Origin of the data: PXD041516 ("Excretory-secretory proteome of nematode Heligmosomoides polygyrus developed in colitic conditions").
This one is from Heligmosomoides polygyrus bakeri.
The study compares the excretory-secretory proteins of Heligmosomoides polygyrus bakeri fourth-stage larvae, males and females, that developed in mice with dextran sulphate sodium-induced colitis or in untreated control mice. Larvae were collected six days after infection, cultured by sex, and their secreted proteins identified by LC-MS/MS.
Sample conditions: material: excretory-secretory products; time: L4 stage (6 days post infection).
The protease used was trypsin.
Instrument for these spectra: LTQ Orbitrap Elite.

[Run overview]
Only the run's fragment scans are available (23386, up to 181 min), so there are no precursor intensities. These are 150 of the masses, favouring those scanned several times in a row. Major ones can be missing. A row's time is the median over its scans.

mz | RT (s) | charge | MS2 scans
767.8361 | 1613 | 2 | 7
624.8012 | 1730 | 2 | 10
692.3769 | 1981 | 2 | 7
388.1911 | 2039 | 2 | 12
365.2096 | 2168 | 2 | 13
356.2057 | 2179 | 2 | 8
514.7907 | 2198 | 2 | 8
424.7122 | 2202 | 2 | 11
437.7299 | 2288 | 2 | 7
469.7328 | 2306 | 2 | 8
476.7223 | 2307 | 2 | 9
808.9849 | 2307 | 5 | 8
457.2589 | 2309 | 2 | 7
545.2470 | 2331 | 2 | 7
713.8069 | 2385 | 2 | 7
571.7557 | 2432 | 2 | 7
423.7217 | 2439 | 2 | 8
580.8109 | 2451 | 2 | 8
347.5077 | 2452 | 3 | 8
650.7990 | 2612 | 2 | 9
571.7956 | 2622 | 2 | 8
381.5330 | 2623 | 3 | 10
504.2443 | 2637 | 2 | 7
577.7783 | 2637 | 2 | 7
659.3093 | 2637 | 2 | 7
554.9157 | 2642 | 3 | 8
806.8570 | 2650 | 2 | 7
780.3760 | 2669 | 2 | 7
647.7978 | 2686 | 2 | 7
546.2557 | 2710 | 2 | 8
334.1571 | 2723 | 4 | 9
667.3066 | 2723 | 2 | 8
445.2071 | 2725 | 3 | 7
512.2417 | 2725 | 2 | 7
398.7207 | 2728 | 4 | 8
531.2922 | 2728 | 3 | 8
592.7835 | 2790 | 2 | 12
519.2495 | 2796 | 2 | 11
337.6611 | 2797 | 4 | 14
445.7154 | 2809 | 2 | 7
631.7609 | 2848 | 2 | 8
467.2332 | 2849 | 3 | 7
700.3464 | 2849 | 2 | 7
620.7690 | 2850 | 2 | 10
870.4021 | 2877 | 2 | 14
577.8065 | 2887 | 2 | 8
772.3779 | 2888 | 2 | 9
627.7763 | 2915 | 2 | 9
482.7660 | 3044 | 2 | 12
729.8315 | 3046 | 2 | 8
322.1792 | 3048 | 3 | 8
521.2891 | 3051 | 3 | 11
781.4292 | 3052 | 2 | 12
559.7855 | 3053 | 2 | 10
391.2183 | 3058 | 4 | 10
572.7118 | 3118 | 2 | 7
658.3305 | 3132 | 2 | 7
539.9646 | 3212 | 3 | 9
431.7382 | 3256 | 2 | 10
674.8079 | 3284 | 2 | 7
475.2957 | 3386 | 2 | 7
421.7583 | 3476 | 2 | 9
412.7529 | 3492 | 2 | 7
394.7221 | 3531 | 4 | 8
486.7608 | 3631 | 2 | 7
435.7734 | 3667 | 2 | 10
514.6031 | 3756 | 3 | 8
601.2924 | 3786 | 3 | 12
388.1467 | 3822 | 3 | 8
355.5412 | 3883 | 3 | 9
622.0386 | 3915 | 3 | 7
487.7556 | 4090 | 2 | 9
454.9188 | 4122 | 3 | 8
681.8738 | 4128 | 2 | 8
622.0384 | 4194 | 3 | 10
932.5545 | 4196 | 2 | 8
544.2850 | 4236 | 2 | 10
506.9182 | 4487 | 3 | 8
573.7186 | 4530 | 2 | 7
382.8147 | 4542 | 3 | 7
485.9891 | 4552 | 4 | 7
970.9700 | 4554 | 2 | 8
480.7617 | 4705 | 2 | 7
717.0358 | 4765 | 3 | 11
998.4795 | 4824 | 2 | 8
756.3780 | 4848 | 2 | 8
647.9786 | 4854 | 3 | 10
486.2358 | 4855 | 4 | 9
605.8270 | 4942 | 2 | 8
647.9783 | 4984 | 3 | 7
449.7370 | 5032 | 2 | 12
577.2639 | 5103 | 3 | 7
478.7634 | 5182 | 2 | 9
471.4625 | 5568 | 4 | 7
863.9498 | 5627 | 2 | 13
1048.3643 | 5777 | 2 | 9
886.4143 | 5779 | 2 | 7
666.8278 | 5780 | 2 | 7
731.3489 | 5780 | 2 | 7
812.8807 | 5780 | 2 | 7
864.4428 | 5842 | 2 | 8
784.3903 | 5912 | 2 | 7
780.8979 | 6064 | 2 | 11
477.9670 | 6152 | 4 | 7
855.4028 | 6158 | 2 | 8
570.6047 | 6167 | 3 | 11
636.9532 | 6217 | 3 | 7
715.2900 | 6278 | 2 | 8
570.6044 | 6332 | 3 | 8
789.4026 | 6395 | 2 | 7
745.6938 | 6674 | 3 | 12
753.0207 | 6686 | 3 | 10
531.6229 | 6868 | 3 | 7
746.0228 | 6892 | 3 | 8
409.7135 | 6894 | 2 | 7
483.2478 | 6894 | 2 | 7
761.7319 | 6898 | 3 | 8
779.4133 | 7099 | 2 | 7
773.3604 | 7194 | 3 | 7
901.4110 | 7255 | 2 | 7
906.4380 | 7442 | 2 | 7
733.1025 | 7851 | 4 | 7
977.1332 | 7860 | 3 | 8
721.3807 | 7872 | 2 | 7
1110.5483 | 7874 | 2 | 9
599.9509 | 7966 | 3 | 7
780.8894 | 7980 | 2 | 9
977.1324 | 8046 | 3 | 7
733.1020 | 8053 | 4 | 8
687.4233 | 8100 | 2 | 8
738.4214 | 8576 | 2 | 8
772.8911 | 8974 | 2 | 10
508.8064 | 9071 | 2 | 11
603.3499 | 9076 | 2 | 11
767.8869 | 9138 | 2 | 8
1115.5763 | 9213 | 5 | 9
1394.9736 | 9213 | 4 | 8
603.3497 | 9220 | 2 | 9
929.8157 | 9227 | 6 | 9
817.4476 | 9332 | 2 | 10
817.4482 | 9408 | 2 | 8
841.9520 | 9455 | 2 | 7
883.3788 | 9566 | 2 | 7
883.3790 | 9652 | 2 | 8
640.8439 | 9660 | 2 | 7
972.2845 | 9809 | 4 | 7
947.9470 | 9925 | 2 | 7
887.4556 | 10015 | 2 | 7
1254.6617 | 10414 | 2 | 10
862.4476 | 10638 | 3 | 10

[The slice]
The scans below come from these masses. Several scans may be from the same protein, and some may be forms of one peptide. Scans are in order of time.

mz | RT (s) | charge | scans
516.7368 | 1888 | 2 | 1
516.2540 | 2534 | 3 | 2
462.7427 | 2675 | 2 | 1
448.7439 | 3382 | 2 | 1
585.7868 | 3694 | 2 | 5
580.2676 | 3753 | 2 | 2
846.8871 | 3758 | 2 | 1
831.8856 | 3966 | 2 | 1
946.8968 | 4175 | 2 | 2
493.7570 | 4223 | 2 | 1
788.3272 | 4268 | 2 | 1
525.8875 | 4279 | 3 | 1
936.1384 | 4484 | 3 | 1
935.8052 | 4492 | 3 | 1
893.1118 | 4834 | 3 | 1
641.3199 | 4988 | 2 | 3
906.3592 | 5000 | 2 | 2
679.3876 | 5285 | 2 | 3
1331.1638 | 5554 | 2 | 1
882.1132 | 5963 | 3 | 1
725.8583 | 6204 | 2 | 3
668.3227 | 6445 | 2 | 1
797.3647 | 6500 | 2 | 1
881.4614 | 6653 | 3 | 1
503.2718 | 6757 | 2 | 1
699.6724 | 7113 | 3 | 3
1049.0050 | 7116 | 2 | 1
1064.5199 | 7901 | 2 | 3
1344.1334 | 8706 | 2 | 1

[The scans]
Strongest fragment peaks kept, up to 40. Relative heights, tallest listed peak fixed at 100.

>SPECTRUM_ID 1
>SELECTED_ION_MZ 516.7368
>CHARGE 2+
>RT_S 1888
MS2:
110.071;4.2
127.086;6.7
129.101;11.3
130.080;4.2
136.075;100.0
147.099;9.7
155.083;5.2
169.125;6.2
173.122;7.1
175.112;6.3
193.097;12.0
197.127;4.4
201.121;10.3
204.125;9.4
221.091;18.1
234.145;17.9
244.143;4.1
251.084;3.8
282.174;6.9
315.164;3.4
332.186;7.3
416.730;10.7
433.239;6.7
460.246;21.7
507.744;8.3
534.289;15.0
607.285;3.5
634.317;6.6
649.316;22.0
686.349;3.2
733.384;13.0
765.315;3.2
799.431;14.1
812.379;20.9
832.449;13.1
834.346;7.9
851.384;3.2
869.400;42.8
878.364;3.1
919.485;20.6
First choice: YGYDTTQGK [secure, 99%]
From: Kunitz/Bovine pancreatic trypsin inhibitor domain protein (HPBE_LOCUS14920, A0A183G177)
Assignments: {"136.075": "imm. Y", "869.400": "y(8)", "649.316": "y(6)", "812.379": "y(7)", "221.091": "b(2)", "534.289": "y(5)", "193.097": "a(2)", "129.101": "y(1)-H2O", "433.239": "y(4)", "315.164": "y(3)-NH3", "851.384": "y(8)-H2O"}

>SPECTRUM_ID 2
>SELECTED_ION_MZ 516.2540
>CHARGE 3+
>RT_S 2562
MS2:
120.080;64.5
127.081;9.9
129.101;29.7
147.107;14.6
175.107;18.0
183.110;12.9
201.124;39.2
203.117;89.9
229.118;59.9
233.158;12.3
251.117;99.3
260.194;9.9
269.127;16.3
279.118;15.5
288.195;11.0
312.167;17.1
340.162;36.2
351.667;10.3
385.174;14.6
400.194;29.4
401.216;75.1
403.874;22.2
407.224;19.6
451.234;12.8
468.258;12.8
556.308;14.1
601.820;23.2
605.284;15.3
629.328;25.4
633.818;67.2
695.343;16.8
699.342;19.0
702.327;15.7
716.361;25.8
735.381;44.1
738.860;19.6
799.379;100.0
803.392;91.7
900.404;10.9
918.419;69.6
First choice: FMGPNAKPPPEM[+15.9949]GR via the M+2 peak [uncertain, 55%]; FMGPNAKPPP[+15.9949]EMGR via the M+2 peak [outside chance, 10%]; something else [outside chance, 35%]
The fragments leave the site open.
From: Rab GDP dissociation inhibitor (HPBE_LOCUS9202, A0A183FNT2), if the peptide is right
Assignments (best match): {"799.379": "y(7)", "633.818": "y(12)++", "120.080": "imm. F", "735.381": "y(7)-CH4SO", "340.162": "int. GPNA", "400.194": "y(7)++", "601.820": "y(12)-CH4SO++", "403.874": "y(11)+++", "699.342": "y(13)++", "269.127": "int. GPN", "702.327": "y(6)", "279.118": "b(2)", "351.667": "y(6)++"}

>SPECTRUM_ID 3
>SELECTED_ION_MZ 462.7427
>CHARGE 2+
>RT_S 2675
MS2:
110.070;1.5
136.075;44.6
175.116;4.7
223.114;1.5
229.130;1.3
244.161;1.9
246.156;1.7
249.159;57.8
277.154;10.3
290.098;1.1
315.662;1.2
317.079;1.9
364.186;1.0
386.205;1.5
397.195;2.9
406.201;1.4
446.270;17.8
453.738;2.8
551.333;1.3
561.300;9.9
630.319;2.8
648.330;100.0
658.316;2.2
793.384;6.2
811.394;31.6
First choice: LYSDSLAR [secure, 99%]
From: Rab GDP dissociation inhibitor (HPBE_LOCUS9202, A0A183FNT2)
Assignments: {"648.330": "y(6)", "249.159": "a(2)", "136.075": "imm. Y", "811.394": "y(7)", "446.270": "y(4)", "277.154": "b(2)", "561.300": "y(5)", "793.384": "y(7)-H2O", "175.116": "y(1)", "397.195": "y(7)-H2O++", "630.319": "y(6)-H2O", "453.738": "precursor-H2O++", "246.156": "y(2)", "406.201": "y(7)++", "229.130": "y(2)-NH3", "315.662": "y(6)-H2O++", "290.098": "int. SDS", "364.186": "b(3)"}

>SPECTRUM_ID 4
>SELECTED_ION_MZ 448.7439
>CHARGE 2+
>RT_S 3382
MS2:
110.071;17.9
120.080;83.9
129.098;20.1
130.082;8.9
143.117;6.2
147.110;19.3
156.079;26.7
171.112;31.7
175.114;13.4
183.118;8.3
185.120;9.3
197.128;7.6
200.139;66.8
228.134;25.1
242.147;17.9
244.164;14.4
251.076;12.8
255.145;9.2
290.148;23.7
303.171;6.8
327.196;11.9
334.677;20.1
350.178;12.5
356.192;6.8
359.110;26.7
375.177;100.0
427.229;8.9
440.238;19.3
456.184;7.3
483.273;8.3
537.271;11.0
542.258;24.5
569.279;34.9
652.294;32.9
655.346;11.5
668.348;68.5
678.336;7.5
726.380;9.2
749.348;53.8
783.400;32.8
First choice: LGALDATVH [secure, 99%]
From: Protein disulfide-isomerase A6 homolog (HPBE_LOCUS20511, A0A183GE00)
Assignments: {"783.400": "y(8)", "171.112": "b(2)", "156.079": "y(1)", "542.258": "y(5)", "440.238": "precursor-NH3++", "110.071": "imm. H", "242.147": "b(3)", "655.346": "y(6)", "726.380": "y(7)", "255.145": "y(2)", "427.229": "y(4)", "356.192": "y(3)", "143.117": "a(2)"}

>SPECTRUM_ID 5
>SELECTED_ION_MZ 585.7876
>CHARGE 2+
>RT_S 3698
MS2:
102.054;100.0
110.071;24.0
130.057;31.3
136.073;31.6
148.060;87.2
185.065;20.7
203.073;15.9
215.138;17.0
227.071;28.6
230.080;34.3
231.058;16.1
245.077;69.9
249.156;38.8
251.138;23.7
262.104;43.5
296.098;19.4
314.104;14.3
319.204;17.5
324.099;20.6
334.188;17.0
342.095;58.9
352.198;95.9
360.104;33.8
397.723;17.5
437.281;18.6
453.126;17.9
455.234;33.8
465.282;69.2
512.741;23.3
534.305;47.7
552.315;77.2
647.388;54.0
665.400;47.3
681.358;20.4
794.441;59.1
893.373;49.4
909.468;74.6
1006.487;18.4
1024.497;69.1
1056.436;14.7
First choice: ITHLSLEDNE [secure, 99%]
From: Rab GDP dissociation inhibitor (HPBE_LOCUS9202, A0A183FNT2)
Assignments: {"102.054": "imm. E", "352.198": "b(3)", "148.060": "y(1)", "552.315": "b(5)", "909.468": "b(8)", "245.077": "y(2)-NH3", "465.282": "b(4)", "794.441": "b(7)", "647.388": "b(6)-H2O", "534.305": "b(5)-H2O", "665.400": "b(6)", "262.104": "y(2)", "455.234": "b(8)++", "360.104": "y(3)-NH3", "110.071": "imm. H", "1006.487": "b(9)-NH3", "397.723": "b(7)++", "215.138": "b(2)", "334.188": "b(3)-H2O"}

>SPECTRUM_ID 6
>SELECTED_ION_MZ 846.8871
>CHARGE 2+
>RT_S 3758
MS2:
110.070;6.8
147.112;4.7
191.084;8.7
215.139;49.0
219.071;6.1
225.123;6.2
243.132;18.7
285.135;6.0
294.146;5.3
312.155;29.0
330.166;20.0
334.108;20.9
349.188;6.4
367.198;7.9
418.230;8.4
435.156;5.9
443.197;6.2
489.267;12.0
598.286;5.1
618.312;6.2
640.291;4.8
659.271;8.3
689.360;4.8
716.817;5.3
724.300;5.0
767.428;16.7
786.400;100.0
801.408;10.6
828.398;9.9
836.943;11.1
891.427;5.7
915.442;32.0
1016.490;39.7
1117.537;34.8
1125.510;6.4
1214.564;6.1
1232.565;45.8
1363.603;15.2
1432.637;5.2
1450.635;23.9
First choice: EISMDTTEPAEAAEAK [secure, 99%]
From: AT hook domain-containing protein (HPBE_LOCUS7596, A0A183FKD7)
Assignments: {"786.400": "y(8)", "215.139": "a(2)", "1232.565": "y(12)", "1016.490": "y(10)", "1117.537": "y(11)", "915.442": "y(9)", "312.155": "b(3)-H2O", "1450.635": "y(14)", "334.108": "int. SMD", "330.166": "b(3)", "243.132": "b(2)", "1363.603": "y(13)", "489.267": "y(5)", "418.230": "y(4)", "659.271": "b(6)-H2O", "225.123": "b(2)-H2O", "443.197": "b(4)-H2O", "618.312": "y(6)", "1214.564": "y(12)-H2O", "435.156": "int. SMDT", "716.817": "y(14)-H2O++", "1432.637": "y(14)-H2O", "147.112": "y(1)"}

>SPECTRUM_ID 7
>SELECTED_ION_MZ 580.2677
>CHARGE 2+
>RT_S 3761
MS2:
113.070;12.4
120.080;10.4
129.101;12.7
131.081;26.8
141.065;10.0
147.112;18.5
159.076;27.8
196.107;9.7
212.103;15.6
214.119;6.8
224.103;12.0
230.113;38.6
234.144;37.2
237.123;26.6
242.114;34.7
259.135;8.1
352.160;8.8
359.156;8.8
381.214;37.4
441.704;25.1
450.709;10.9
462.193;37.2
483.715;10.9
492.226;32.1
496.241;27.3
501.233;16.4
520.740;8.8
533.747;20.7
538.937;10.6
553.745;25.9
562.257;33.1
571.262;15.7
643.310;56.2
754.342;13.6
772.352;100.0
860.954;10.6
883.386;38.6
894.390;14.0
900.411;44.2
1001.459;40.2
First choice: GTTQEFDFSK [secure, 99%]
From: Rab GDP dissociation inhibitor (HPBE_LOCUS9202, A0A183FNT2)
Assignments: {"772.352": "y(6)", "643.310": "y(5)", "900.411": "y(7)", "1001.459": "y(8)", "230.113": "int. TQ", "883.386": "y(7)-NH3", "381.214": "y(3)", "234.144": "y(2)", "242.114": "b(3)-H2O", "492.226": "y(8)-H2O++", "159.076": "b(2)", "496.241": "y(4)", "131.081": "a(2)", "441.704": "y(7)-H2O++", "147.112": "y(1)", "501.233": "y(8)++", "571.262": "precursor-H2O++", "212.103": "int. TQ-H2O", "754.342": "y(6)-H2O", "129.101": "y(1)-H2O", "450.709": "y(7)++", "120.080": "imm. F", "141.065": "b(2)-H2O", "359.156": "int. TQE"}

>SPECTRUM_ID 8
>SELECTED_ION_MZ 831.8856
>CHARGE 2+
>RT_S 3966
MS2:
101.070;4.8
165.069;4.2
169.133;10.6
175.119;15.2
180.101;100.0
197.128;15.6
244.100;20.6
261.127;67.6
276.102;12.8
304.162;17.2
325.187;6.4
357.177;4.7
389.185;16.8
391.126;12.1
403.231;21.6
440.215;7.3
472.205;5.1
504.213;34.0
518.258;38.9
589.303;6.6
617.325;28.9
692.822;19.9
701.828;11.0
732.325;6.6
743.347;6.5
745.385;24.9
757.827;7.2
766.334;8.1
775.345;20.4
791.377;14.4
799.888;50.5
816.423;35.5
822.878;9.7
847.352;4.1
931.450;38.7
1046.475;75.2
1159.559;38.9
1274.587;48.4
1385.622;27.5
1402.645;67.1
First choice: no peptide assigned

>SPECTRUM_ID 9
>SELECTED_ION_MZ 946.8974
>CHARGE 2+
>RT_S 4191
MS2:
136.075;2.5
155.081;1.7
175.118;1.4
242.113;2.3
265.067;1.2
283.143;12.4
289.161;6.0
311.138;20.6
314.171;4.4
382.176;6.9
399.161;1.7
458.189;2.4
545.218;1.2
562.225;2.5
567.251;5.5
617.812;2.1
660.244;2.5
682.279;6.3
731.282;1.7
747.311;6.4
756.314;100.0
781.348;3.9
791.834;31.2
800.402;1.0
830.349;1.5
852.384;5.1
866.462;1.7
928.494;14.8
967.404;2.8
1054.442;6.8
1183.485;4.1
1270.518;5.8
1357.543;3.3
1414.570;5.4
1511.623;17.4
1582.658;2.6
First choice: YFAPGSSESDAVDYDGGR [secure, 99%]
From: Protein disulfide-isomerase A6 homolog (HPBE_LOCUS20511, A0A183GE00)
Assignments: {"756.314": "y(15)++", "791.834": "y(16)++", "311.138": "b(2)", "1511.623": "y(15)", "283.143": "a(2)", "382.176": "b(3)", "1054.442": "y(10)", "747.311": "y(15)-H2O++", "682.279": "y(6)", "289.161": "y(3)", "1270.518": "y(12)", "567.251": "y(5)", "1414.570": "y(14)", "852.384": "y(8)", "1183.485": "y(11)", "781.348": "y(7)", "1357.543": "y(13)", "967.404": "y(9)", "1582.658": "y(16)", "136.075": "imm. Y", "458.189": "int. PGSSE", "242.113": "int. PGS", "155.081": "int. PG", "175.118": "y(1)", "545.218": "int. PGSSES"}

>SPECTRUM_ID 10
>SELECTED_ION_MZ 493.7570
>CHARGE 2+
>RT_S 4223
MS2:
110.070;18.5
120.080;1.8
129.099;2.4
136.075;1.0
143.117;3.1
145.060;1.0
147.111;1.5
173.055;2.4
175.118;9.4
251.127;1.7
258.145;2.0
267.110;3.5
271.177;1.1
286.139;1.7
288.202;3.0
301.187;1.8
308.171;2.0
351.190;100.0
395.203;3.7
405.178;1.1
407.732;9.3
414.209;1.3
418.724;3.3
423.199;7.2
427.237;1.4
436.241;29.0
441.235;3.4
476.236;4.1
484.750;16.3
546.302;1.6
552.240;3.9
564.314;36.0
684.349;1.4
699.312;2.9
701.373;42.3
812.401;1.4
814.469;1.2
First choice: DGIHEFLR [secure, 99%]
From: Protein disulfide-isomerase A6 homolog (HPBE_LOCUS20511, A0A183GE00)
Assignments: {"351.190": "y(5)++", "701.373": "y(5)", "564.314": "y(4)", "436.241": "y(7)++", "110.070": "imm. H", "484.750": "precursor-H2O++", "175.118": "y(1)", "407.732": "y(6)++", "423.199": "b(4)", "552.240": "b(5)", "395.203": "a(4)", "267.110": "int. HE", "288.202": "y(2)", "699.312": "b(6)", "173.055": "b(2)", "308.171": "int. GIH", "258.145": "a(3)", "120.080": "imm. F", "286.139": "b(3)", "546.302": "y(4)-H2O", "684.349": "y(5)-NH3", "427.237": "y(7)-H2O++", "271.177": "y(2)-NH3", "145.060": "a(2)"}

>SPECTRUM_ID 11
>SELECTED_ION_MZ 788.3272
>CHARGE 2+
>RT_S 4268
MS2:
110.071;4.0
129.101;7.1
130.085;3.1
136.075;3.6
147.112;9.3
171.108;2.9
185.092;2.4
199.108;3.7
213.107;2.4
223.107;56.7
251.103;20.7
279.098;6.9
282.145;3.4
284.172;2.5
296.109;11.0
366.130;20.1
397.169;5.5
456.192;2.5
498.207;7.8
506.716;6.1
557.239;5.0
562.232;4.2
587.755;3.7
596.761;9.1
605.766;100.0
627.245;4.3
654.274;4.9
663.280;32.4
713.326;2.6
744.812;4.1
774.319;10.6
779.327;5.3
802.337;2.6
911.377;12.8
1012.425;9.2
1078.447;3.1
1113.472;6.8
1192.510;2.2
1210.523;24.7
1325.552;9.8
First choice: SYDPTTHFETTC[+45.9877]K [secure, 99%]
From: Rab GDP dissociation inhibitor (HPBE_LOCUS9202, A0A183FNT2)
Assignments: {"605.766": "y(10)++", "223.107": "a(2)", "663.280": "y(11)++", "1210.523": "y(10)", "251.103": "b(2)", "366.130": "b(3)", "911.377": "y(7)", "296.109": "y(2)", "774.319": "y(6)", "1325.552": "y(11)", "147.112": "y(1)", "1012.425": "y(8)", "596.761": "y(10)-H2O++", "498.207": "y(4)", "129.101": "y(1)-H2O", "279.098": "int. YD", "1113.472": "y(9)", "506.716": "y(8)++", "779.327": "precursor-H2O++", "557.239": "y(9)++", "654.274": "y(11)-H2O++", "627.245": "y(5)", "744.812": "y(12)++", "110.071": "imm. H", "199.108": "int. PT", "136.075": "imm. Y", "1078.447": "b(9)", "130.085": "y(1)-NH3", "713.326": "int. PTTHFE", "802.337": "b(7)", "456.192": "y(7)++", "1192.510": "y(10)-H2O"}

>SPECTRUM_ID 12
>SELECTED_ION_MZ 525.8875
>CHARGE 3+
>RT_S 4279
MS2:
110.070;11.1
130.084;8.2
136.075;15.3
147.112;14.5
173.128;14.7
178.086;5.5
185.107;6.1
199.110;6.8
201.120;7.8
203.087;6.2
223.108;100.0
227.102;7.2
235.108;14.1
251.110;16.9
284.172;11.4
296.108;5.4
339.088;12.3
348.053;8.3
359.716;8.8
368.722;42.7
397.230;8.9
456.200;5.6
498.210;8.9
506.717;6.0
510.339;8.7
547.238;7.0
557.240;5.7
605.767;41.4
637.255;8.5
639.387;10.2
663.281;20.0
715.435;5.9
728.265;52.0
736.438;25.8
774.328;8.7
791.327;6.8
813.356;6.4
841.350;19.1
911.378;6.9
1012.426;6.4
The same neutral mass as scan 11, at another charge and at about the same time. The peaks in common include scan 11's y(2), y(4), y(7), y(8), y(8)++, y(9)++, y(10)++ and y(11)++.
First choice: SYDPTTHFETTC[+45.9877]K [secure, 99%]
From: Rab GDP dissociation inhibitor (HPBE_LOCUS9202, A0A183FNT2)
Assignments: {"223.108": "a(2)", "605.767": "y(10)++", "663.281": "y(11)++", "136.075": "imm. Y", "147.112": "y(1)", "110.070": "imm. H", "498.210": "y(4)", "130.084": "y(1)-NH3", "911.378": "y(7)", "199.110": "int. PT", "1012.426": "y(8)", "506.717": "y(8)++", "557.240": "y(9)++", "296.108": "y(2)"}

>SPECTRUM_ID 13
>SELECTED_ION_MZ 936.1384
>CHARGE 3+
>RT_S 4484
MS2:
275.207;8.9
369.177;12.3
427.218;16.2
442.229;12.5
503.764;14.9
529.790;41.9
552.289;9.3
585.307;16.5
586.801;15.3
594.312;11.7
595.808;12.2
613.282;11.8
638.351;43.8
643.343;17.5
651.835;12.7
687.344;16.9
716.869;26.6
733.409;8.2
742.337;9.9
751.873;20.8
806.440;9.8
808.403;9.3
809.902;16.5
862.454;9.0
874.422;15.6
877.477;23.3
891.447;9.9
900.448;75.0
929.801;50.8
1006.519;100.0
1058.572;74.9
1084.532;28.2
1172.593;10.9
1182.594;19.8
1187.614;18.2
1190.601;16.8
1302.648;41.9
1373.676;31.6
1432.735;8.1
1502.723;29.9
First choice: KPSEPVPAAEPSIEADEPVEETVEKK via the M+1 peak [secure, 99%]
From: AT hook domain-containing protein (HPBE_LOCUS7596, A0A183FKD7)
Assignments: {"1006.519": "b(10)", "900.448": "y(16)++", "1058.572": "y(9)", "929.801": "precursor-H2O+++", "638.351": "b(6)", "529.790": "y(9)++", "1302.648": "y(11)", "1373.676": "y(12)", "1502.723": "y(13)", "1084.532": "y(20)++", "716.869": "b(14)++", "877.477": "b(9)", "1182.594": "y(22)++", "1187.614": "y(10)", "643.343": "b(13)-H2O++", "687.344": "y(12)++", "1190.601": "b(12)", "585.307": "y(10)-H2O++", "809.902": "b(16)++", "427.218": "int. EPSI", "874.422": "b(17)++", "586.801": "b(12)-H2O++", "503.764": "b(10)++", "442.229": "b(4)", "369.177": "int. PAAE", "595.808": "b(12)++", "613.282": "int. PSIEAD", "594.312": "y(10)++", "1172.593": "b(12)-H2O", "891.447": "y(16)-H2O++", "806.440": "b(8)", "808.403": "y(14)++", "552.289": "b(11)++", "862.454": "y(7)", "275.207": "y(2)", "733.409": "y(6)", "1432.735": "b(14)"}

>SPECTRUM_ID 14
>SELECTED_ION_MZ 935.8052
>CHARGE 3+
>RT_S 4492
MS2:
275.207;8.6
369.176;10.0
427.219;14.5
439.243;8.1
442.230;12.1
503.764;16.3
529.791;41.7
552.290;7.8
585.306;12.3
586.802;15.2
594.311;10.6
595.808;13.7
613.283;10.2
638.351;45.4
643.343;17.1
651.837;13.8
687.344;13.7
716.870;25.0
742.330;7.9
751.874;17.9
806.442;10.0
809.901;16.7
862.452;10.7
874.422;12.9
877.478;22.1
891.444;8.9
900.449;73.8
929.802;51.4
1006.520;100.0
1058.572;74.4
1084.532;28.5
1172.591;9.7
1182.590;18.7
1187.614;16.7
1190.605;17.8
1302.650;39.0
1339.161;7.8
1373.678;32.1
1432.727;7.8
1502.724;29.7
First choice: KPSEPVPAAEPSIEADEPVEETVEKK [secure, 99%]
From: AT hook domain-containing protein (HPBE_LOCUS7596, A0A183FKD7)
Assignments: {"1006.520": "b(10)", "1058.572": "y(9)", "900.449": "y(16)++", "929.802": "precursor-H2O+++", "638.351": "b(6)", "529.791": "y(9)++", "1302.650": "y(11)", "1373.678": "y(12)", "1502.724": "y(13)", "1084.532": "y(20)++", "716.870": "b(14)++", "877.478": "b(9)", "1182.590": "y(22)++", "1190.605": "b(12)", "643.343": "b(13)-H2O++", "809.901": "b(16)++", "1187.614": "y(10)", "503.764": "b(10)++", "586.802": "b(12)-H2O++", "427.219": "int. EPSI", "595.808": "b(12)++", "687.344": "y(12)++", "874.422": "b(17)++", "585.306": "y(10)-H2O++", "442.230": "b(4)", "862.452": "y(7)", "594.311": "y(10)++", "613.283": "int. PSIEAD", "369.176": "int. PAAE", "806.442": "b(8)", "1172.591": "b(12)-H2O", "891.444": "y(16)-H2O++", "275.207": "y(2)", "439.243": "b(9)++", "552.290": "b(11)++", "1339.161": "y(25)++", "1432.727": "b(14)"}

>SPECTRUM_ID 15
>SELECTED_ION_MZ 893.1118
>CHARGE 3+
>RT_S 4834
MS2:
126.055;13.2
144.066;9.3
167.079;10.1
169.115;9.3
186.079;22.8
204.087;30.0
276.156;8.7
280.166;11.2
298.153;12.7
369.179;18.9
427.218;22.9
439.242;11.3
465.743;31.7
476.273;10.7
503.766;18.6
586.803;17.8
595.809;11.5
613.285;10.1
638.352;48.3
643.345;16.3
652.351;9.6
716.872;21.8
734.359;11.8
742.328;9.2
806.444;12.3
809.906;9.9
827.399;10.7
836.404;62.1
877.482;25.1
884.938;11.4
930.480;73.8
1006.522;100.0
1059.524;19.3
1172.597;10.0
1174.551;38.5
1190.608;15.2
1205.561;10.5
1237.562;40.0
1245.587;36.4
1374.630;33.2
Compared with scan 14, this peptide measures about 128.08 Da lighter. The peaks in common include scan 14's b(9), b(9)++, b(10), b(10)++, b(12), b(12)++, b(14)++ and b(16)++. Shifted by that mass, divided by the ion's charge: scan 14's y(7) to 734.359 (y(6) here), y(9) to 930.480 (y(8) here), y(9)++ to 465.743 (y(8)++ here), y(10) to 1059.524 (y(9) here), y(11) to 1174.551 (y(10) here).
First choice: KPSEPVPAAEPSIEADEPVEETVEK [secure, 99%]
From: AT hook domain-containing protein (HPBE_LOCUS7596, A0A183FKD7)
Assignments: {"1006.522": "b(10)", "930.480": "y(8)", "836.404": "y(15)++", "638.352": "b(6)", "1174.551": "y(10)", "1245.587": "y(11)", "1374.630": "y(12)", "465.743": "y(8)++", "877.482": "b(9)", "427.218": "int. EPSI", "716.872": "b(14)++", "1059.524": "y(9)", "369.179": "int. PAAE", "503.766": "b(10)++", "586.803": "b(12)-H2O++", "643.345": "b(13)-H2O++", "1190.608": "b(12)", "806.444": "b(8)", "734.359": "y(6)", "595.809": "b(12)++", "439.242": "b(9)++", "827.399": "y(15)-H2O++", "476.273": "y(4)", "613.285": "int. PSIEAD", "1172.597": "b(12)-H2O", "809.906": "b(16)++", "652.351": "b(13)++", "276.156": "y(2)"}

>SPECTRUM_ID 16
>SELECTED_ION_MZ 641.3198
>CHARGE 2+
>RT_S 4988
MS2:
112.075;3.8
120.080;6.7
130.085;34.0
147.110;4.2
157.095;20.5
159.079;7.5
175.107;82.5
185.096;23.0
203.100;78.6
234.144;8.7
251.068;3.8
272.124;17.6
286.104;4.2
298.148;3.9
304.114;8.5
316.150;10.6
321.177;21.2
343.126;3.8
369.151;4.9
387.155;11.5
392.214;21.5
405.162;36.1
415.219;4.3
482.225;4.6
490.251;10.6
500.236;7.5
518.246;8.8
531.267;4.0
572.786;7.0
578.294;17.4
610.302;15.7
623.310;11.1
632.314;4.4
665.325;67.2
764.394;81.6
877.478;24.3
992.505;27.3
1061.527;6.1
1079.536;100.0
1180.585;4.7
First choice: TTSDIVSWASSK [secure, 99%]
From: Protein disulfide-isomerase A6 homolog (HPBE_LOCUS20511, A0A183GE00)
Assignments: {"1079.536": "y(10)", "175.107": "a(2)", "764.394": "y(7)", "203.100": "b(2)", "665.325": "y(6)", "405.162": "b(4)", "130.085": "y(1)-NH3", "992.505": "y(9)", "877.478": "y(8)", "392.214": "y(4)", "321.177": "y(3)", "272.124": "b(3)-H2O", "578.294": "y(5)", "387.155": "b(4)-H2O", "316.150": "int. SDI", "490.251": "a(5)", "518.246": "b(5)", "234.144": "y(2)", "304.114": "int. TSD", "500.236": "b(5)-H2O", "1061.527": "y(10)-H2O", "1180.585": "y(11)", "632.314": "precursor-H2O++", "415.219": "int. SDIV", "286.104": "int. TSD-H2O", "531.267": "y(10)-H2O++"}

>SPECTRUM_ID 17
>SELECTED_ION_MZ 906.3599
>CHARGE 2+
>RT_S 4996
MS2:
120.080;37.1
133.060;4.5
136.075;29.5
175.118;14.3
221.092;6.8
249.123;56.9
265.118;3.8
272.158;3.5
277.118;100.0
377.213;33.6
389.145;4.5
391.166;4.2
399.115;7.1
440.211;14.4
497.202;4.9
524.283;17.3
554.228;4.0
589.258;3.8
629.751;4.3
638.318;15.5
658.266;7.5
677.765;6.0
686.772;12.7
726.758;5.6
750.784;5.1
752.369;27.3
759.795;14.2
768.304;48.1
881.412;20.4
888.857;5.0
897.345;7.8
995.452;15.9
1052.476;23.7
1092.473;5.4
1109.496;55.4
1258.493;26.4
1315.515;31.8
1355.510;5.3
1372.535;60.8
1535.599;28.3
First choice: FEYGGC[+45.9877]GGNENNFTTR [secure, 99%]
From: a variant or close relative of Kunitz/Bovine pancreatic trypsin inhibitor domain protein (HPBE_LOCUS14920, A0A183G177)
Assignments: {"277.118": "b(2)", "1372.535": "y(13)", "249.123": "a(2)", "1109.496": "y(10)", "768.304": "y(14)++", "120.080": "imm. F", "377.213": "y(3)", "1315.515": "y(12)", "136.075": "imm. Y", "1535.599": "y(14)", "752.369": "y(6)", "1258.493": "y(11)", "1052.476": "y(9)", "881.412": "y(7)", "524.283": "y(4)", "995.452": "y(8)", "175.118": "y(1)", "759.795": "y(14)-NH3++", "686.772": "y(13)++", "658.266": "y(12)++", "221.092": "int. YG", "677.765": "y(13)-H2O++", "1092.473": "y(10)-NH3", "1355.510": "y(13)-NH3", "497.202": "b(4)", "629.751": "y(11)++", "554.228": "b(5)"}

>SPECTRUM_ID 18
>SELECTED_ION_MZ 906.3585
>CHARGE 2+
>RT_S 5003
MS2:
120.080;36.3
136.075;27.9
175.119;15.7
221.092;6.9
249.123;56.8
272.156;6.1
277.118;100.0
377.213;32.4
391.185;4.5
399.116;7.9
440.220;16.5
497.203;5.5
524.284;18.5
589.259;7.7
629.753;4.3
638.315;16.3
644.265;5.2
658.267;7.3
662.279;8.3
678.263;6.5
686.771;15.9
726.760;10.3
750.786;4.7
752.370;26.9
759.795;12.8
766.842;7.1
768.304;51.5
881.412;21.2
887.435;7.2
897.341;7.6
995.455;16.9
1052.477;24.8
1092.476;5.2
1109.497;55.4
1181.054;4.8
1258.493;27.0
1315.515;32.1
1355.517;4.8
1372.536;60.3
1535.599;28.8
Same precursor as scan 17 and at about the same time. The peaks in common include scan 17's y(11), y(11)++, y(12), y(12)++, y(13), y(13)++, y(14) and y(14)++.
First choice: FEYGGC[+45.9877]GGNENNFTTR [secure, 99%]
From: a variant or close relative of Kunitz/Bovine pancreatic trypsin inhibitor domain protein (HPBE_LOCUS14920, A0A183G177)
Assignments: {"277.118": "b(2)", "1372.536": "y(13)", "249.123": "a(2)", "1109.497": "y(10)", "768.304": "y(14)++", "120.080": "imm. F", "377.213": "y(3)", "1315.515": "y(12)", "1535.599": "y(14)", "136.075": "imm. Y", "1258.493": "y(11)", "752.370": "y(6)", "1052.477": "y(9)", "881.412": "y(7)", "524.284": "y(4)", "995.455": "y(8)", "686.771": "y(13)++", "175.119": "y(1)", "759.795": "y(14)-NH3++", "658.267": "y(12)++", "221.092": "int. YG", "678.263": "y(13)-NH3++", "497.203": "b(4)", "1092.476": "y(10)-NH3", "1355.517": "y(13)-NH3", "629.753": "y(11)++"}

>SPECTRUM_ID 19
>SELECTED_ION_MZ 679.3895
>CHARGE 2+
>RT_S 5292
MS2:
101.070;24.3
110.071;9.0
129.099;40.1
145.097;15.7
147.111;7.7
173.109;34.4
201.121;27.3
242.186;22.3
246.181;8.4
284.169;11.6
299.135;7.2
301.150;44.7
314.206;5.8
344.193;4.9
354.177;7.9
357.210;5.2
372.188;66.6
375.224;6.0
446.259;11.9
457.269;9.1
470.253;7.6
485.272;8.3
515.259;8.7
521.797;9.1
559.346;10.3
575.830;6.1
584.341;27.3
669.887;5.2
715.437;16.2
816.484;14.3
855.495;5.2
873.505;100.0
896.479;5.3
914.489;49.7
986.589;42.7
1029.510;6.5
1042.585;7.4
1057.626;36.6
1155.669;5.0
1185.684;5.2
First choice: TAQAIGTGVLAEVK [secure, 99%]
From: Protein disulfide-isomerase A6 homolog (HPBE_LOCUS20511, A0A183GE00)
Assignments: {"873.505": "y(9)", "372.188": "b(4)", "301.150": "b(3)", "986.589": "y(10)", "1057.626": "y(11)", "584.341": "y(12)-H2O++", "101.070": "imm. Q", "715.437": "y(7)", "145.097": "a(2)", "816.484": "y(8)", "446.259": "y(4)", "559.346": "y(5)", "246.181": "y(2)", "485.272": "b(5)", "354.177": "b(4)-H2O", "147.111": "y(1)", "375.224": "y(3)", "357.210": "y(3)-H2O", "855.495": "y(9)-H2O", "1185.684": "y(12)", "344.193": "a(4)"}

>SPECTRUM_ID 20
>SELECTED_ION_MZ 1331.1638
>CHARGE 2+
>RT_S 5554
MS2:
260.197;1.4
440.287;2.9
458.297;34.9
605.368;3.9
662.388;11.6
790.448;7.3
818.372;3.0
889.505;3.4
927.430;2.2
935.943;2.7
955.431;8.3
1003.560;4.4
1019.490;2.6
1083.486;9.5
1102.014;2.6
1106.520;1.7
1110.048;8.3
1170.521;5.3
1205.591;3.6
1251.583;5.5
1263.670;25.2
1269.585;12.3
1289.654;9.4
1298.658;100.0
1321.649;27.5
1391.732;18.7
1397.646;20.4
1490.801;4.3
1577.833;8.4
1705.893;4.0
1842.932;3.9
First choice: VGAVDM[+15.9949]TQHQSVGAPYNVQGFPTIK via the M+1 peak [secure, 99%]
From: Protein disulfide-isomerase A6 homolog (HPBE_LOCUS20511, A0A183GE00)
Assignments: {"1298.658": "precursor-CH4SO++", "458.297": "y(4)", "1321.649": "precursor-H2O++", "1263.670": "y(11)", "1397.646": "b(14)", "1391.732": "y(13)", "1269.585": "b(12)", "662.388": "y(6)", "1083.486": "b(10)", "1577.833": "y(15)", "955.431": "b(9)", "1110.048": "y(20)++", "790.448": "y(7)", "1251.583": "b(12)-H2O", "1170.521": "b(11)", "1003.560": "y(9)", "1490.801": "y(14)", "1705.893": "y(16)", "1842.932": "y(17)", "605.368": "y(5)", "1205.591": "b(12)-CH4SO", "889.505": "y(8)", "818.372": "b(8)", "440.287": "y(4)-H2O", "935.943": "b(18)++", "1019.490": "b(10)-CH4SO", "1102.014": "b(21)++", "927.430": "b(18)-NH3++", "1106.520": "b(11)-CH4SO", "260.197": "y(2)"}

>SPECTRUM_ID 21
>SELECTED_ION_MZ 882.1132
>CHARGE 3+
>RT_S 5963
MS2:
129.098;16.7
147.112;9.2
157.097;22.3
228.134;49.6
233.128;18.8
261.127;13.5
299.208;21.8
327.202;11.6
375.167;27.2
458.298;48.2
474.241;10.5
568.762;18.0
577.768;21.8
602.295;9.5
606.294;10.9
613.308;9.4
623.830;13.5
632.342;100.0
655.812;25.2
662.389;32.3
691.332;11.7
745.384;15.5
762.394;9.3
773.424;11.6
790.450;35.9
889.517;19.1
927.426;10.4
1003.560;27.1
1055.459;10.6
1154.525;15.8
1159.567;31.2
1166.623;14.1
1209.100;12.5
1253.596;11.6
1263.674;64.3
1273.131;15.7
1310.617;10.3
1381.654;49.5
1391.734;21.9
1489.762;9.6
First choice: VGAVDMTQHQSVGAPYNVQGFPTIK [secure, 99%]
From: Protein disulfide-isomerase A6 homolog (HPBE_LOCUS20511, A0A183GE00)
Assignments: {"632.342": "y(11)++", "1263.674": "y(11)", "228.134": "b(3)", "1381.654": "b(14)", "458.298": "y(4)", "790.450": "y(7)", "662.389": "y(6)", "1159.567": "y(21)++", "375.167": "int. PYN", "1003.560": "y(9)", "655.812": "b(13)++", "157.097": "b(2)", "1391.734": "y(13)", "577.768": "b(11)++", "299.208": "a(4)", "889.517": "y(8)", "568.762": "b(11)-H2O++", "1154.525": "b(11)", "1273.131": "y(24)++", "1166.623": "y(10)", "623.830": "y(11)-NH3++", "1209.100": "y(22)++", "691.332": "b(14)++", "773.424": "y(7)-NH3", "1253.596": "b(12)", "327.202": "b(4)", "1310.617": "b(13)", "602.295": "int. PYNVQ", "147.112": "y(1)"}

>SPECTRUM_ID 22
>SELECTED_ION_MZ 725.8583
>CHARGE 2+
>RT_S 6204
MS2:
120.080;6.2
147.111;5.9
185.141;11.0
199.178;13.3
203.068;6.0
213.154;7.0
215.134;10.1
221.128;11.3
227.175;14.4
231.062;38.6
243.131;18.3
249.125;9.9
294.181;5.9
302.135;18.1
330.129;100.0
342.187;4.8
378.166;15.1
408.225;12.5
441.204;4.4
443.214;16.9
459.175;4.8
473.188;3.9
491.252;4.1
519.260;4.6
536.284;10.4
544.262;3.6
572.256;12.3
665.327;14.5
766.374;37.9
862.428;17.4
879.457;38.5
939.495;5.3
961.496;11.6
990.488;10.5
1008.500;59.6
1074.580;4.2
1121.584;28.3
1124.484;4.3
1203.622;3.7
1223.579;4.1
First choice: DDVIELTEQNFK [secure, 99%]
From: Protein disulfide-isomerase A6 homolog (HPBE_LOCUS20511, A0A183GE00)
Assignments: {"330.129": "b(3)", "1008.500": "y(8)", "231.062": "b(2)", "879.457": "y(7)", "766.374": "y(6)", "1121.584": "y(9)", "302.135": "a(3)", "862.428": "y(7)-NH3", "443.214": "b(4)", "665.327": "y(5)", "408.225": "y(3)", "572.256": "b(5)", "990.488": "y(8)-H2O", "536.284": "y(4)", "120.080": "imm. F", "203.068": "a(2)", "294.181": "y(2)", "147.111": "y(1)", "519.260": "y(4)-NH3", "1203.622": "y(10)-NH3", "544.262": "a(5)"}

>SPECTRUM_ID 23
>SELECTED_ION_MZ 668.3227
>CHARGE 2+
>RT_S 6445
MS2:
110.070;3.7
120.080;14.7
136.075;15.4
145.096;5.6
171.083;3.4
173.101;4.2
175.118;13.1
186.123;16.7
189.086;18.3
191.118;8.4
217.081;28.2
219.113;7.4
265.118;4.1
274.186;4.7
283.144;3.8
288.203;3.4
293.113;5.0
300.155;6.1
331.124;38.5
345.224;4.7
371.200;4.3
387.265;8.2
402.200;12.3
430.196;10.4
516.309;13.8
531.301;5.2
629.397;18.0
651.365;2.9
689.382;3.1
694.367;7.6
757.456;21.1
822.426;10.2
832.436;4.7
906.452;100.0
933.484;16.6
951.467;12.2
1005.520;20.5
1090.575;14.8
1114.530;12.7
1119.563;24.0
First choice: SENVC[+45.9877]QLELVR [secure, 99%]
From: Kunitz/Bovine pancreatic trypsin inhibitor domain protein (HPBE_LOCUS14920, A0A183G177)
Assignments: {"906.452": "y(7)", "331.124": "b(3)", "217.081": "b(2)", "1119.563": "y(9)", "757.456": "y(6)", "1005.520": "y(8)", "189.086": "a(2)", "629.397": "y(5)", "516.309": "y(4)", "175.118": "y(1)", "402.200": "a(4)", "430.196": "b(4)", "274.186": "y(2)"}

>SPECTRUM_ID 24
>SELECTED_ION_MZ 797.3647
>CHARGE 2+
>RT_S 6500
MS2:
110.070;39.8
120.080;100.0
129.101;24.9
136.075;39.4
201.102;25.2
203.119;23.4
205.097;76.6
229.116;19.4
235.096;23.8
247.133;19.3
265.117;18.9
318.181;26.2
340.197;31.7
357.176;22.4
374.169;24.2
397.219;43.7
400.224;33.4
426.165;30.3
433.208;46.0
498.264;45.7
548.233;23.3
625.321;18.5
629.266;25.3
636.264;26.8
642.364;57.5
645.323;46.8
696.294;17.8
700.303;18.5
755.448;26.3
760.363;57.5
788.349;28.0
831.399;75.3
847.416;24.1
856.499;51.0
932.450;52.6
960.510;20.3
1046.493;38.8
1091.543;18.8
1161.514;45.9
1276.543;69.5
First choice: FGLDDNTADFTGHAL [secure, 99%]
From: Rab GDP dissociation inhibitor (HPBE_LOCUS9202, A0A183FNT2)
Assignments: {"120.080": "imm. F", "205.097": "b(2)", "831.399": "y(8)", "1276.543": "y(12)", "760.363": "y(7)", "932.450": "y(9)", "433.208": "b(4)", "1161.514": "y(11)", "498.264": "y(5)", "397.219": "y(4)", "110.070": "imm. H", "1046.493": "y(10)", "340.197": "y(3)", "788.349": "precursor-H2O++", "318.181": "b(3)", "548.233": "b(5)", "229.116": "int. LD", "696.294": "b(13)++"}

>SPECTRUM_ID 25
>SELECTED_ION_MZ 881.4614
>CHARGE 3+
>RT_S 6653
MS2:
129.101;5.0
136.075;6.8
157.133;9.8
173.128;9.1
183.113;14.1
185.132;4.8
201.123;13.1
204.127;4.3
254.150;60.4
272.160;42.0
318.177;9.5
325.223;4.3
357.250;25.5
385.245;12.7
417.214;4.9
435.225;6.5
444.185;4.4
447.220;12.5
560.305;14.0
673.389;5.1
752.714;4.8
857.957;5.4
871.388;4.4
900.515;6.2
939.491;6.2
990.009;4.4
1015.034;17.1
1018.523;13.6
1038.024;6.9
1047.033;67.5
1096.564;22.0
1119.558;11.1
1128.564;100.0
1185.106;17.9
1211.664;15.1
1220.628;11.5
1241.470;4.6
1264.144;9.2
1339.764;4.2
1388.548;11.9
First choice: LSAIYGGTYM[+15.9949]LDKPVDNLIIENGK via the M+2 peak [secure, 99%]
From: Rab GDP dissociation inhibitor (HPBE_LOCUS9202, A0A183FNT2)
Assignments: {"1128.564": "y(20)++", "1047.033": "y(19)++", "254.150": "b(3)-H2O", "272.160": "b(3)", "357.250": "a(4)", "1096.564": "y(20)-CH4SO++", "1185.106": "y(21)++", "1015.034": "y(19)-CH4SO++", "1211.664": "y(11)", "183.113": "b(2)-H2O", "560.305": "y(5)", "1018.523": "y(18)++", "201.123": "b(2)", "385.245": "b(4)", "447.220": "y(4)", "1220.628": "y(22)++", "1119.558": "y(20)-H2O++", "318.177": "y(3)", "1264.144": "y(23)++", "173.128": "a(2)", "1038.024": "y(19)-H2O++", "136.075": "imm. Y", "435.225": "int. SAIY", "939.491": "y(16)++", "900.515": "y(8)", "857.957": "y(15)++", "673.389": "y(6)", "129.101": "y(1)-H2O", "990.009": "y(17)++", "325.223": "int. KPV", "1339.764": "y(12)"}

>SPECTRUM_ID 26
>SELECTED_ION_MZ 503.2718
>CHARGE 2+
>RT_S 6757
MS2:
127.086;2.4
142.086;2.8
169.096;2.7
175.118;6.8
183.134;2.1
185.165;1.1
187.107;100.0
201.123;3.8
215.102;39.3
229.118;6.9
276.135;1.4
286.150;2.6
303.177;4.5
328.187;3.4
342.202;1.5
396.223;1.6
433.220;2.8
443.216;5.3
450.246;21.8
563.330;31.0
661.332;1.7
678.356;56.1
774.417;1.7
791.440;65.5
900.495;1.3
First choice: DVLDIFQR [secure, 99%]
From: Rab GDP dissociation inhibitor (HPBE_LOCUS9202, A0A183FNT2)
Assignments: {"187.107": "a(2)", "791.440": "y(6)", "678.356": "y(5)", "215.102": "b(2)", "563.330": "y(4)", "450.246": "y(3)", "229.118": "int. LD", "175.118": "y(1)", "443.216": "b(4)", "303.177": "y(2)", "201.123": "int. LD-CO", "328.187": "b(3)", "433.220": "y(3)-NH3", "286.150": "y(2)-NH3", "661.332": "y(5)-NH3", "774.417": "y(6)-NH3", "396.223": "y(6)++", "342.202": "int. LDI", "276.135": "int. FQ"}

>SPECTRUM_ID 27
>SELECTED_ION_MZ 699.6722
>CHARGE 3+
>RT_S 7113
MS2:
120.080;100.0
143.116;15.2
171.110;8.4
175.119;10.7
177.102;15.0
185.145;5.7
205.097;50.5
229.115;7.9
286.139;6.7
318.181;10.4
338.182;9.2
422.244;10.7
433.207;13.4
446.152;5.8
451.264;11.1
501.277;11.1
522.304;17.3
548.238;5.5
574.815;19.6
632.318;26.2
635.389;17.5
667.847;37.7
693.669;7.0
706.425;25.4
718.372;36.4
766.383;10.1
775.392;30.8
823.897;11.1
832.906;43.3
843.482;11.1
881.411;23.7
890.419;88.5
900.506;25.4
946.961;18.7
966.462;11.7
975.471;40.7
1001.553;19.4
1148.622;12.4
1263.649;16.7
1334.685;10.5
Compared with scan 24, the neutral mass is about 503.28 Da heavier. The peaks in common include that scan's b(2), b(3), b(4) and b(5). Moved by the same mass: that scan's y(3) to 843.482 (y(7) here), y(4) to 900.506 (y(8) here), y(5) to 1001.553 (y(9) here), y(7) to 1263.649 (y(11) here), y(8) to 1334.685 (y(12) here).
First choice: FGLDDNTADFTGHALALYR [secure, 99%]
From: Rab GDP dissociation inhibitor (HPBE_LOCUS9202, A0A183FNT2)
Assignments: {"120.080": "imm. F", "890.419": "y(16)++", "205.097": "b(2)", "832.906": "y(15)++", "975.471": "y(18)++", "667.847": "y(12)++", "718.372": "y(13)++", "775.392": "y(14)++", "706.425": "y(6)", "900.506": "y(8)", "881.411": "y(16)-H2O++", "574.815": "y(10)++", "1001.553": "y(9)", "946.961": "y(17)++", "635.389": "y(5)", "522.304": "y(4)", "1263.649": "y(11)", "177.102": "a(2)", "433.207": "b(4)", "1148.622": "y(10)", "966.462": "y(18)-H2O++", "501.277": "y(9)++", "451.264": "y(3)", "823.897": "y(15)-H2O++", "843.482": "y(7)", "422.244": "y(7)++", "175.119": "y(1)", "1334.685": "y(12)", "318.181": "b(3)", "766.383": "y(14)-H2O++", "338.182": "y(2)", "693.669": "precursor-H2O+++", "286.139": "int. GLD", "446.152": "int. DDNT", "548.238": "b(5)"}

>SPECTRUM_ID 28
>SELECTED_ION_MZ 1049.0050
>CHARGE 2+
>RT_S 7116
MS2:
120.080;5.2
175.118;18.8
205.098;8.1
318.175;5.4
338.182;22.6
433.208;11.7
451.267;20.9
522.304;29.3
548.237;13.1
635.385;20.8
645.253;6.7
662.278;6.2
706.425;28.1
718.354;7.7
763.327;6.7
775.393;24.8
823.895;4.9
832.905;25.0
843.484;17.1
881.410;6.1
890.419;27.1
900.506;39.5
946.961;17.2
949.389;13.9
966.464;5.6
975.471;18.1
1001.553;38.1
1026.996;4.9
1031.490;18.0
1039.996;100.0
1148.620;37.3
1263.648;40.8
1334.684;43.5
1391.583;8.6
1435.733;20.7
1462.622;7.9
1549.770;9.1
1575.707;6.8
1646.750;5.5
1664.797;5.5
Same neutral mass as scan 27, in a different charge state and at about the same time. The peaks in common include that scan's y(10), y(11), y(12), y(14)++, y(15)++, y(16)++, y(17)++ and y(18)++.
First choice: FGLDDNTADFTGHALALYR [secure, 99%]
From: Rab GDP dissociation inhibitor (HPBE_LOCUS9202, A0A183FNT2)
Assignments: {"1039.996": "precursor-H2O++", "1334.684": "y(12)", "1263.648": "y(11)", "900.506": "y(8)", "1001.553": "y(9)", "1148.620": "y(10)", "522.304": "y(4)", "706.425": "y(6)", "890.419": "y(16)++", "832.905": "y(15)++", "775.393": "y(14)++", "338.182": "y(2)", "451.267": "y(3)", "635.385": "y(5)", "1435.733": "y(13)", "175.118": "y(1)", "975.471": "y(18)++", "946.961": "y(17)++", "843.484": "y(7)", "949.389": "b(9)", "548.237": "b(5)", "433.208": "b(4)", "1549.770": "y(14)", "1391.583": "b(13)", "205.098": "b(2)", "1462.622": "b(14)", "1575.707": "b(15)", "763.327": "b(7)", "645.253": "b(6)-NH3", "662.278": "b(6)", "881.410": "y(16)-H2O++", "966.464": "y(18)-H2O++", "1646.750": "b(16)", "1664.797": "y(15)", "120.080": "imm. F", "823.895": "y(15)-H2O++"}

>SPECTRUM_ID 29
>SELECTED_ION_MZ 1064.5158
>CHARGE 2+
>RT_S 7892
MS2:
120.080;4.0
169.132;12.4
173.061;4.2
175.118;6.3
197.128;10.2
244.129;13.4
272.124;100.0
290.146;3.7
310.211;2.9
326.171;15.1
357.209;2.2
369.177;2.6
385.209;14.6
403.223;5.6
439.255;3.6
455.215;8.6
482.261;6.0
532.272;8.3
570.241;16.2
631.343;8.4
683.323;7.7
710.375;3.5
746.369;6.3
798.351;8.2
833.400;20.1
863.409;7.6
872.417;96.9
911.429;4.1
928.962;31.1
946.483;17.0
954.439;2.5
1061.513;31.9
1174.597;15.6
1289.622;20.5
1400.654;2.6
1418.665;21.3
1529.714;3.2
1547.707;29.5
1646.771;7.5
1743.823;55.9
First choice: DGVLPVEEDIDLSDVELDR [secure, 99%]
From: Protein disulfide-isomerase A6 homolog (HPBE_LOCUS20511, A0A183GE00)
Assignments: {"272.124": "b(3)", "872.417": "y(15)++", "1743.823": "y(15)", "1061.513": "y(9)", "928.962": "y(16)++", "1547.707": "y(13)", "1418.665": "y(12)", "1289.622": "y(11)", "833.400": "y(7)", "946.483": "y(8)", "570.241": "int. PVEED", "1174.597": "y(10)", "326.171": "int. PVE", "385.209": "b(4)", "244.129": "a(3)", "169.132": "int. PV-CO", "197.128": "int. PV", "455.215": "int. PVEE", "631.343": "y(5)", "532.272": "y(4)", "683.323": "int. PVEEDI", "863.409": "y(15)-H2O++", "1646.771": "y(14)", "746.369": "y(6)", "175.118": "y(1)", "482.261": "b(5)", "290.146": "y(2)", "439.255": "int. LPVE", "710.375": "b(7)", "1529.714": "y(13)-H2O", "310.211": "int. VLP", "1400.654": "y(12)-H2O", "954.439": "b(9)"}

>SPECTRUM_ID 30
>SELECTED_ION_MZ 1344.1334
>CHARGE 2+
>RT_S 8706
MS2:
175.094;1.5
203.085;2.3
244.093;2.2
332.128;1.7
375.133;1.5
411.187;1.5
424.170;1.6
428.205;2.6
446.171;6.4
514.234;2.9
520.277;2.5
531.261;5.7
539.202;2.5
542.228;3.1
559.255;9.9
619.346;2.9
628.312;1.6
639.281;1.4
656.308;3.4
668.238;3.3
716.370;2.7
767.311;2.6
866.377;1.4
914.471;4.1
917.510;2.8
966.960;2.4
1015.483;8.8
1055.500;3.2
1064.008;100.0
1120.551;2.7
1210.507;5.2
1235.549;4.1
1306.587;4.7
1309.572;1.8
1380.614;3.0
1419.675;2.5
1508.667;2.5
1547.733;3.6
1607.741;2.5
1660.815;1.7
First choice: AMENLPPPEVVQAVSQEVVEDQC[+45.9877]K via the M+2 peak [secure, 99%]
From: Protein disulfide-isomerase A6 homolog (HPBE_LOCUS20511, A0A183GE00)
Assignments: {"1064.008": "y(19)++", "559.255": "b(5)", "1015.483": "y(18)++", "446.171": "b(4)", "531.261": "a(5)", "1210.507": "y(10)", "656.308": "b(6)", "668.238": "y(5)", "1055.500": "y(19)-NH3++", "542.228": "b(5)-NH3", "1380.614": "y(12)", "619.346": "int. PPPEVV", "1120.551": "y(20)++", "767.311": "y(6)", "1607.741": "y(14)", "1508.667": "y(13)", "520.277": "int. PPPEV", "966.960": "y(17)++", "203.085": "b(2)", "244.093": "int. EN", "1309.572": "y(11)", "332.128": "b(3)", "628.312": "a(6)", "424.170": "y(3)", "375.133": "int. MEN", "639.281": "b(6)-NH3", "866.377": "y(7)"}

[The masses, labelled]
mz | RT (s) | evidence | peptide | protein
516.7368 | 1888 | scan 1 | YGYDTTQGK | Kunitz/Bovine pancreatic trypsin inhibitor domain protein (A0A183G177)
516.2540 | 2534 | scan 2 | FMGPNAKPPPEM[+15.9949]GR via the M+2 peak (uncertain) | Rab GDP dissociation inhibitor (A0A183FNT2), if the peptide is right
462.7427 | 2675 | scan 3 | LYSDSLAR | Rab GDP dissociation inhibitor (A0A183FNT2)
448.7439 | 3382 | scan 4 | LGALDATVH | Protein disulfide-isomerase A6 homolog (A0A183GE00)
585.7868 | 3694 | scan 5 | ITHLSLEDNE | Rab GDP dissociation inhibitor (A0A183FNT2)
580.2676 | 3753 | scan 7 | GTTQEFDFSK | Rab GDP dissociation inhibitor (A0A183FNT2)
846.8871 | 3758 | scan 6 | EISMDTTEPAEAAEAK | AT hook domain-containing protein (A0A183FKD7)
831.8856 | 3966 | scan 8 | unlabelled | -
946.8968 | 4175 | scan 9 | YFAPGSSESDAVDYDGGR | Protein disulfide-isomerase A6 homolog (A0A183GE00)
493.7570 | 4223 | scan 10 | DGIHEFLR | Protein disulfide-isomerase A6 homolog (A0A183GE00)
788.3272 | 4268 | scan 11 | SYDPTTHFETTC[+45.9877]K | Rab GDP dissociation inhibitor (A0A183FNT2)
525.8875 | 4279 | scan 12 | SYDPTTHFETTC[+45.9877]K | Rab GDP dissociation inhibitor (A0A183FNT2)
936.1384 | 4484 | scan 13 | KPSEPVPAAEPSIEADEPVEETVEKK via the M+1 peak | AT hook domain-containing protein (A0A183FKD7)
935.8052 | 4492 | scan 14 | KPSEPVPAAEPSIEADEPVEETVEKK | AT hook domain-containing protein (A0A183FKD7)
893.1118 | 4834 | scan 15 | KPSEPVPAAEPSIEADEPVEETVEK | AT hook domain-containing protein (A0A183FKD7)
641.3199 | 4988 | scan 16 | TTSDIVSWASSK | Protein disulfide-isomerase A6 homolog (A0A183GE00)
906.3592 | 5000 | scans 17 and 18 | FEYGGC[+45.9877]GGNENNFTTR | a variant or close relative of Kunitz/Bovine pancreatic trypsin inhibitor domain protein (A0A183G177)
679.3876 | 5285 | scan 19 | TAQAIGTGVLAEVK | Protein disulfide-isomerase A6 homolog (A0A183GE00)
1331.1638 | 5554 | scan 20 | VGAVDM[+15.9949]TQHQSVGAPYNVQGFPTIK via the M+1 peak | Protein disulfide-isomerase A6 homolog (A0A183GE00)
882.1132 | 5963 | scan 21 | VGAVDMTQHQSVGAPYNVQGFPTIK | Protein disulfide-isomerase A6 homolog (A0A183GE00)
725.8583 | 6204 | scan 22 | DDVIELTEQNFK | Protein disulfide-isomerase A6 homolog (A0A183GE00)
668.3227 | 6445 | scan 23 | SENVC[+45.9877]QLELVR | Kunitz/Bovine pancreatic trypsin inhibitor domain protein (A0A183G177)
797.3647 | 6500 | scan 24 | FGLDDNTADFTGHAL | Rab GDP dissociation inhibitor (A0A183FNT2)
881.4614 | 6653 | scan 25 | LSAIYGGTYM[+15.9949]LDKPVDNLIIENGK via the M+2 peak | Rab GDP dissociation inhibitor (A0A183FNT2)
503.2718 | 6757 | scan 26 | DVLDIFQR | Rab GDP dissociation inhibitor (A0A183FNT2)
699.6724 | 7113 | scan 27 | FGLDDNTADFTGHALALYR | Rab GDP dissociation inhibitor (A0A183FNT2)
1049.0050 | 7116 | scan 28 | FGLDDNTADFTGHALALYR | Rab GDP dissociation inhibitor (A0A183FNT2)
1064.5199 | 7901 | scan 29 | DGVLPVEEDIDLSDVELDR | Protein disulfide-isomerase A6 homolog (A0A183GE00)
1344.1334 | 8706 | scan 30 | AMENLPPPEVVQAVSQEVVEDQC[+45.9877]K via the M+2 peak | Protein disulfide-isomerase A6 homolog (A0A183GE00)

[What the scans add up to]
- Scans 1, 17, 18 and 23: 3 peptides of Kunitz/Bovine pancreatic trypsin inhibitor domain protein (HPBE_LOCUS14920, A0A183G177) or of its close relatives.
- Scans 3, 5, 7, 11, 12, 24, 25, 26, 27 and 28: 8 peptides of Rab GDP dissociation inhibitor (HPBE_LOCUS9202, A0A183FNT2). These scans cover residues 176-194, 211-218, 241-264 and 403-443 of its 443 residues. Scan 2 may belong here too.
- Scans 4, 9, 10, 16, 19, 20, 21, 22, 29 and 30: 9 peptides of Protein disulfide-isomerase A6 homolog (HPBE_LOCUS20511, A0A183GE00). These scans cover residues 55-66, 108-132, 149-162, 243-251, 268-321, 408-415 and 445-463 of its 466 residues.
- Scans 6, 13, 14 and 15: 3 peptides of AT hook domain-containing protein (HPBE_LOCUS7596, A0A183FKD7). These scans cover residues 40-81 of its 413 residues.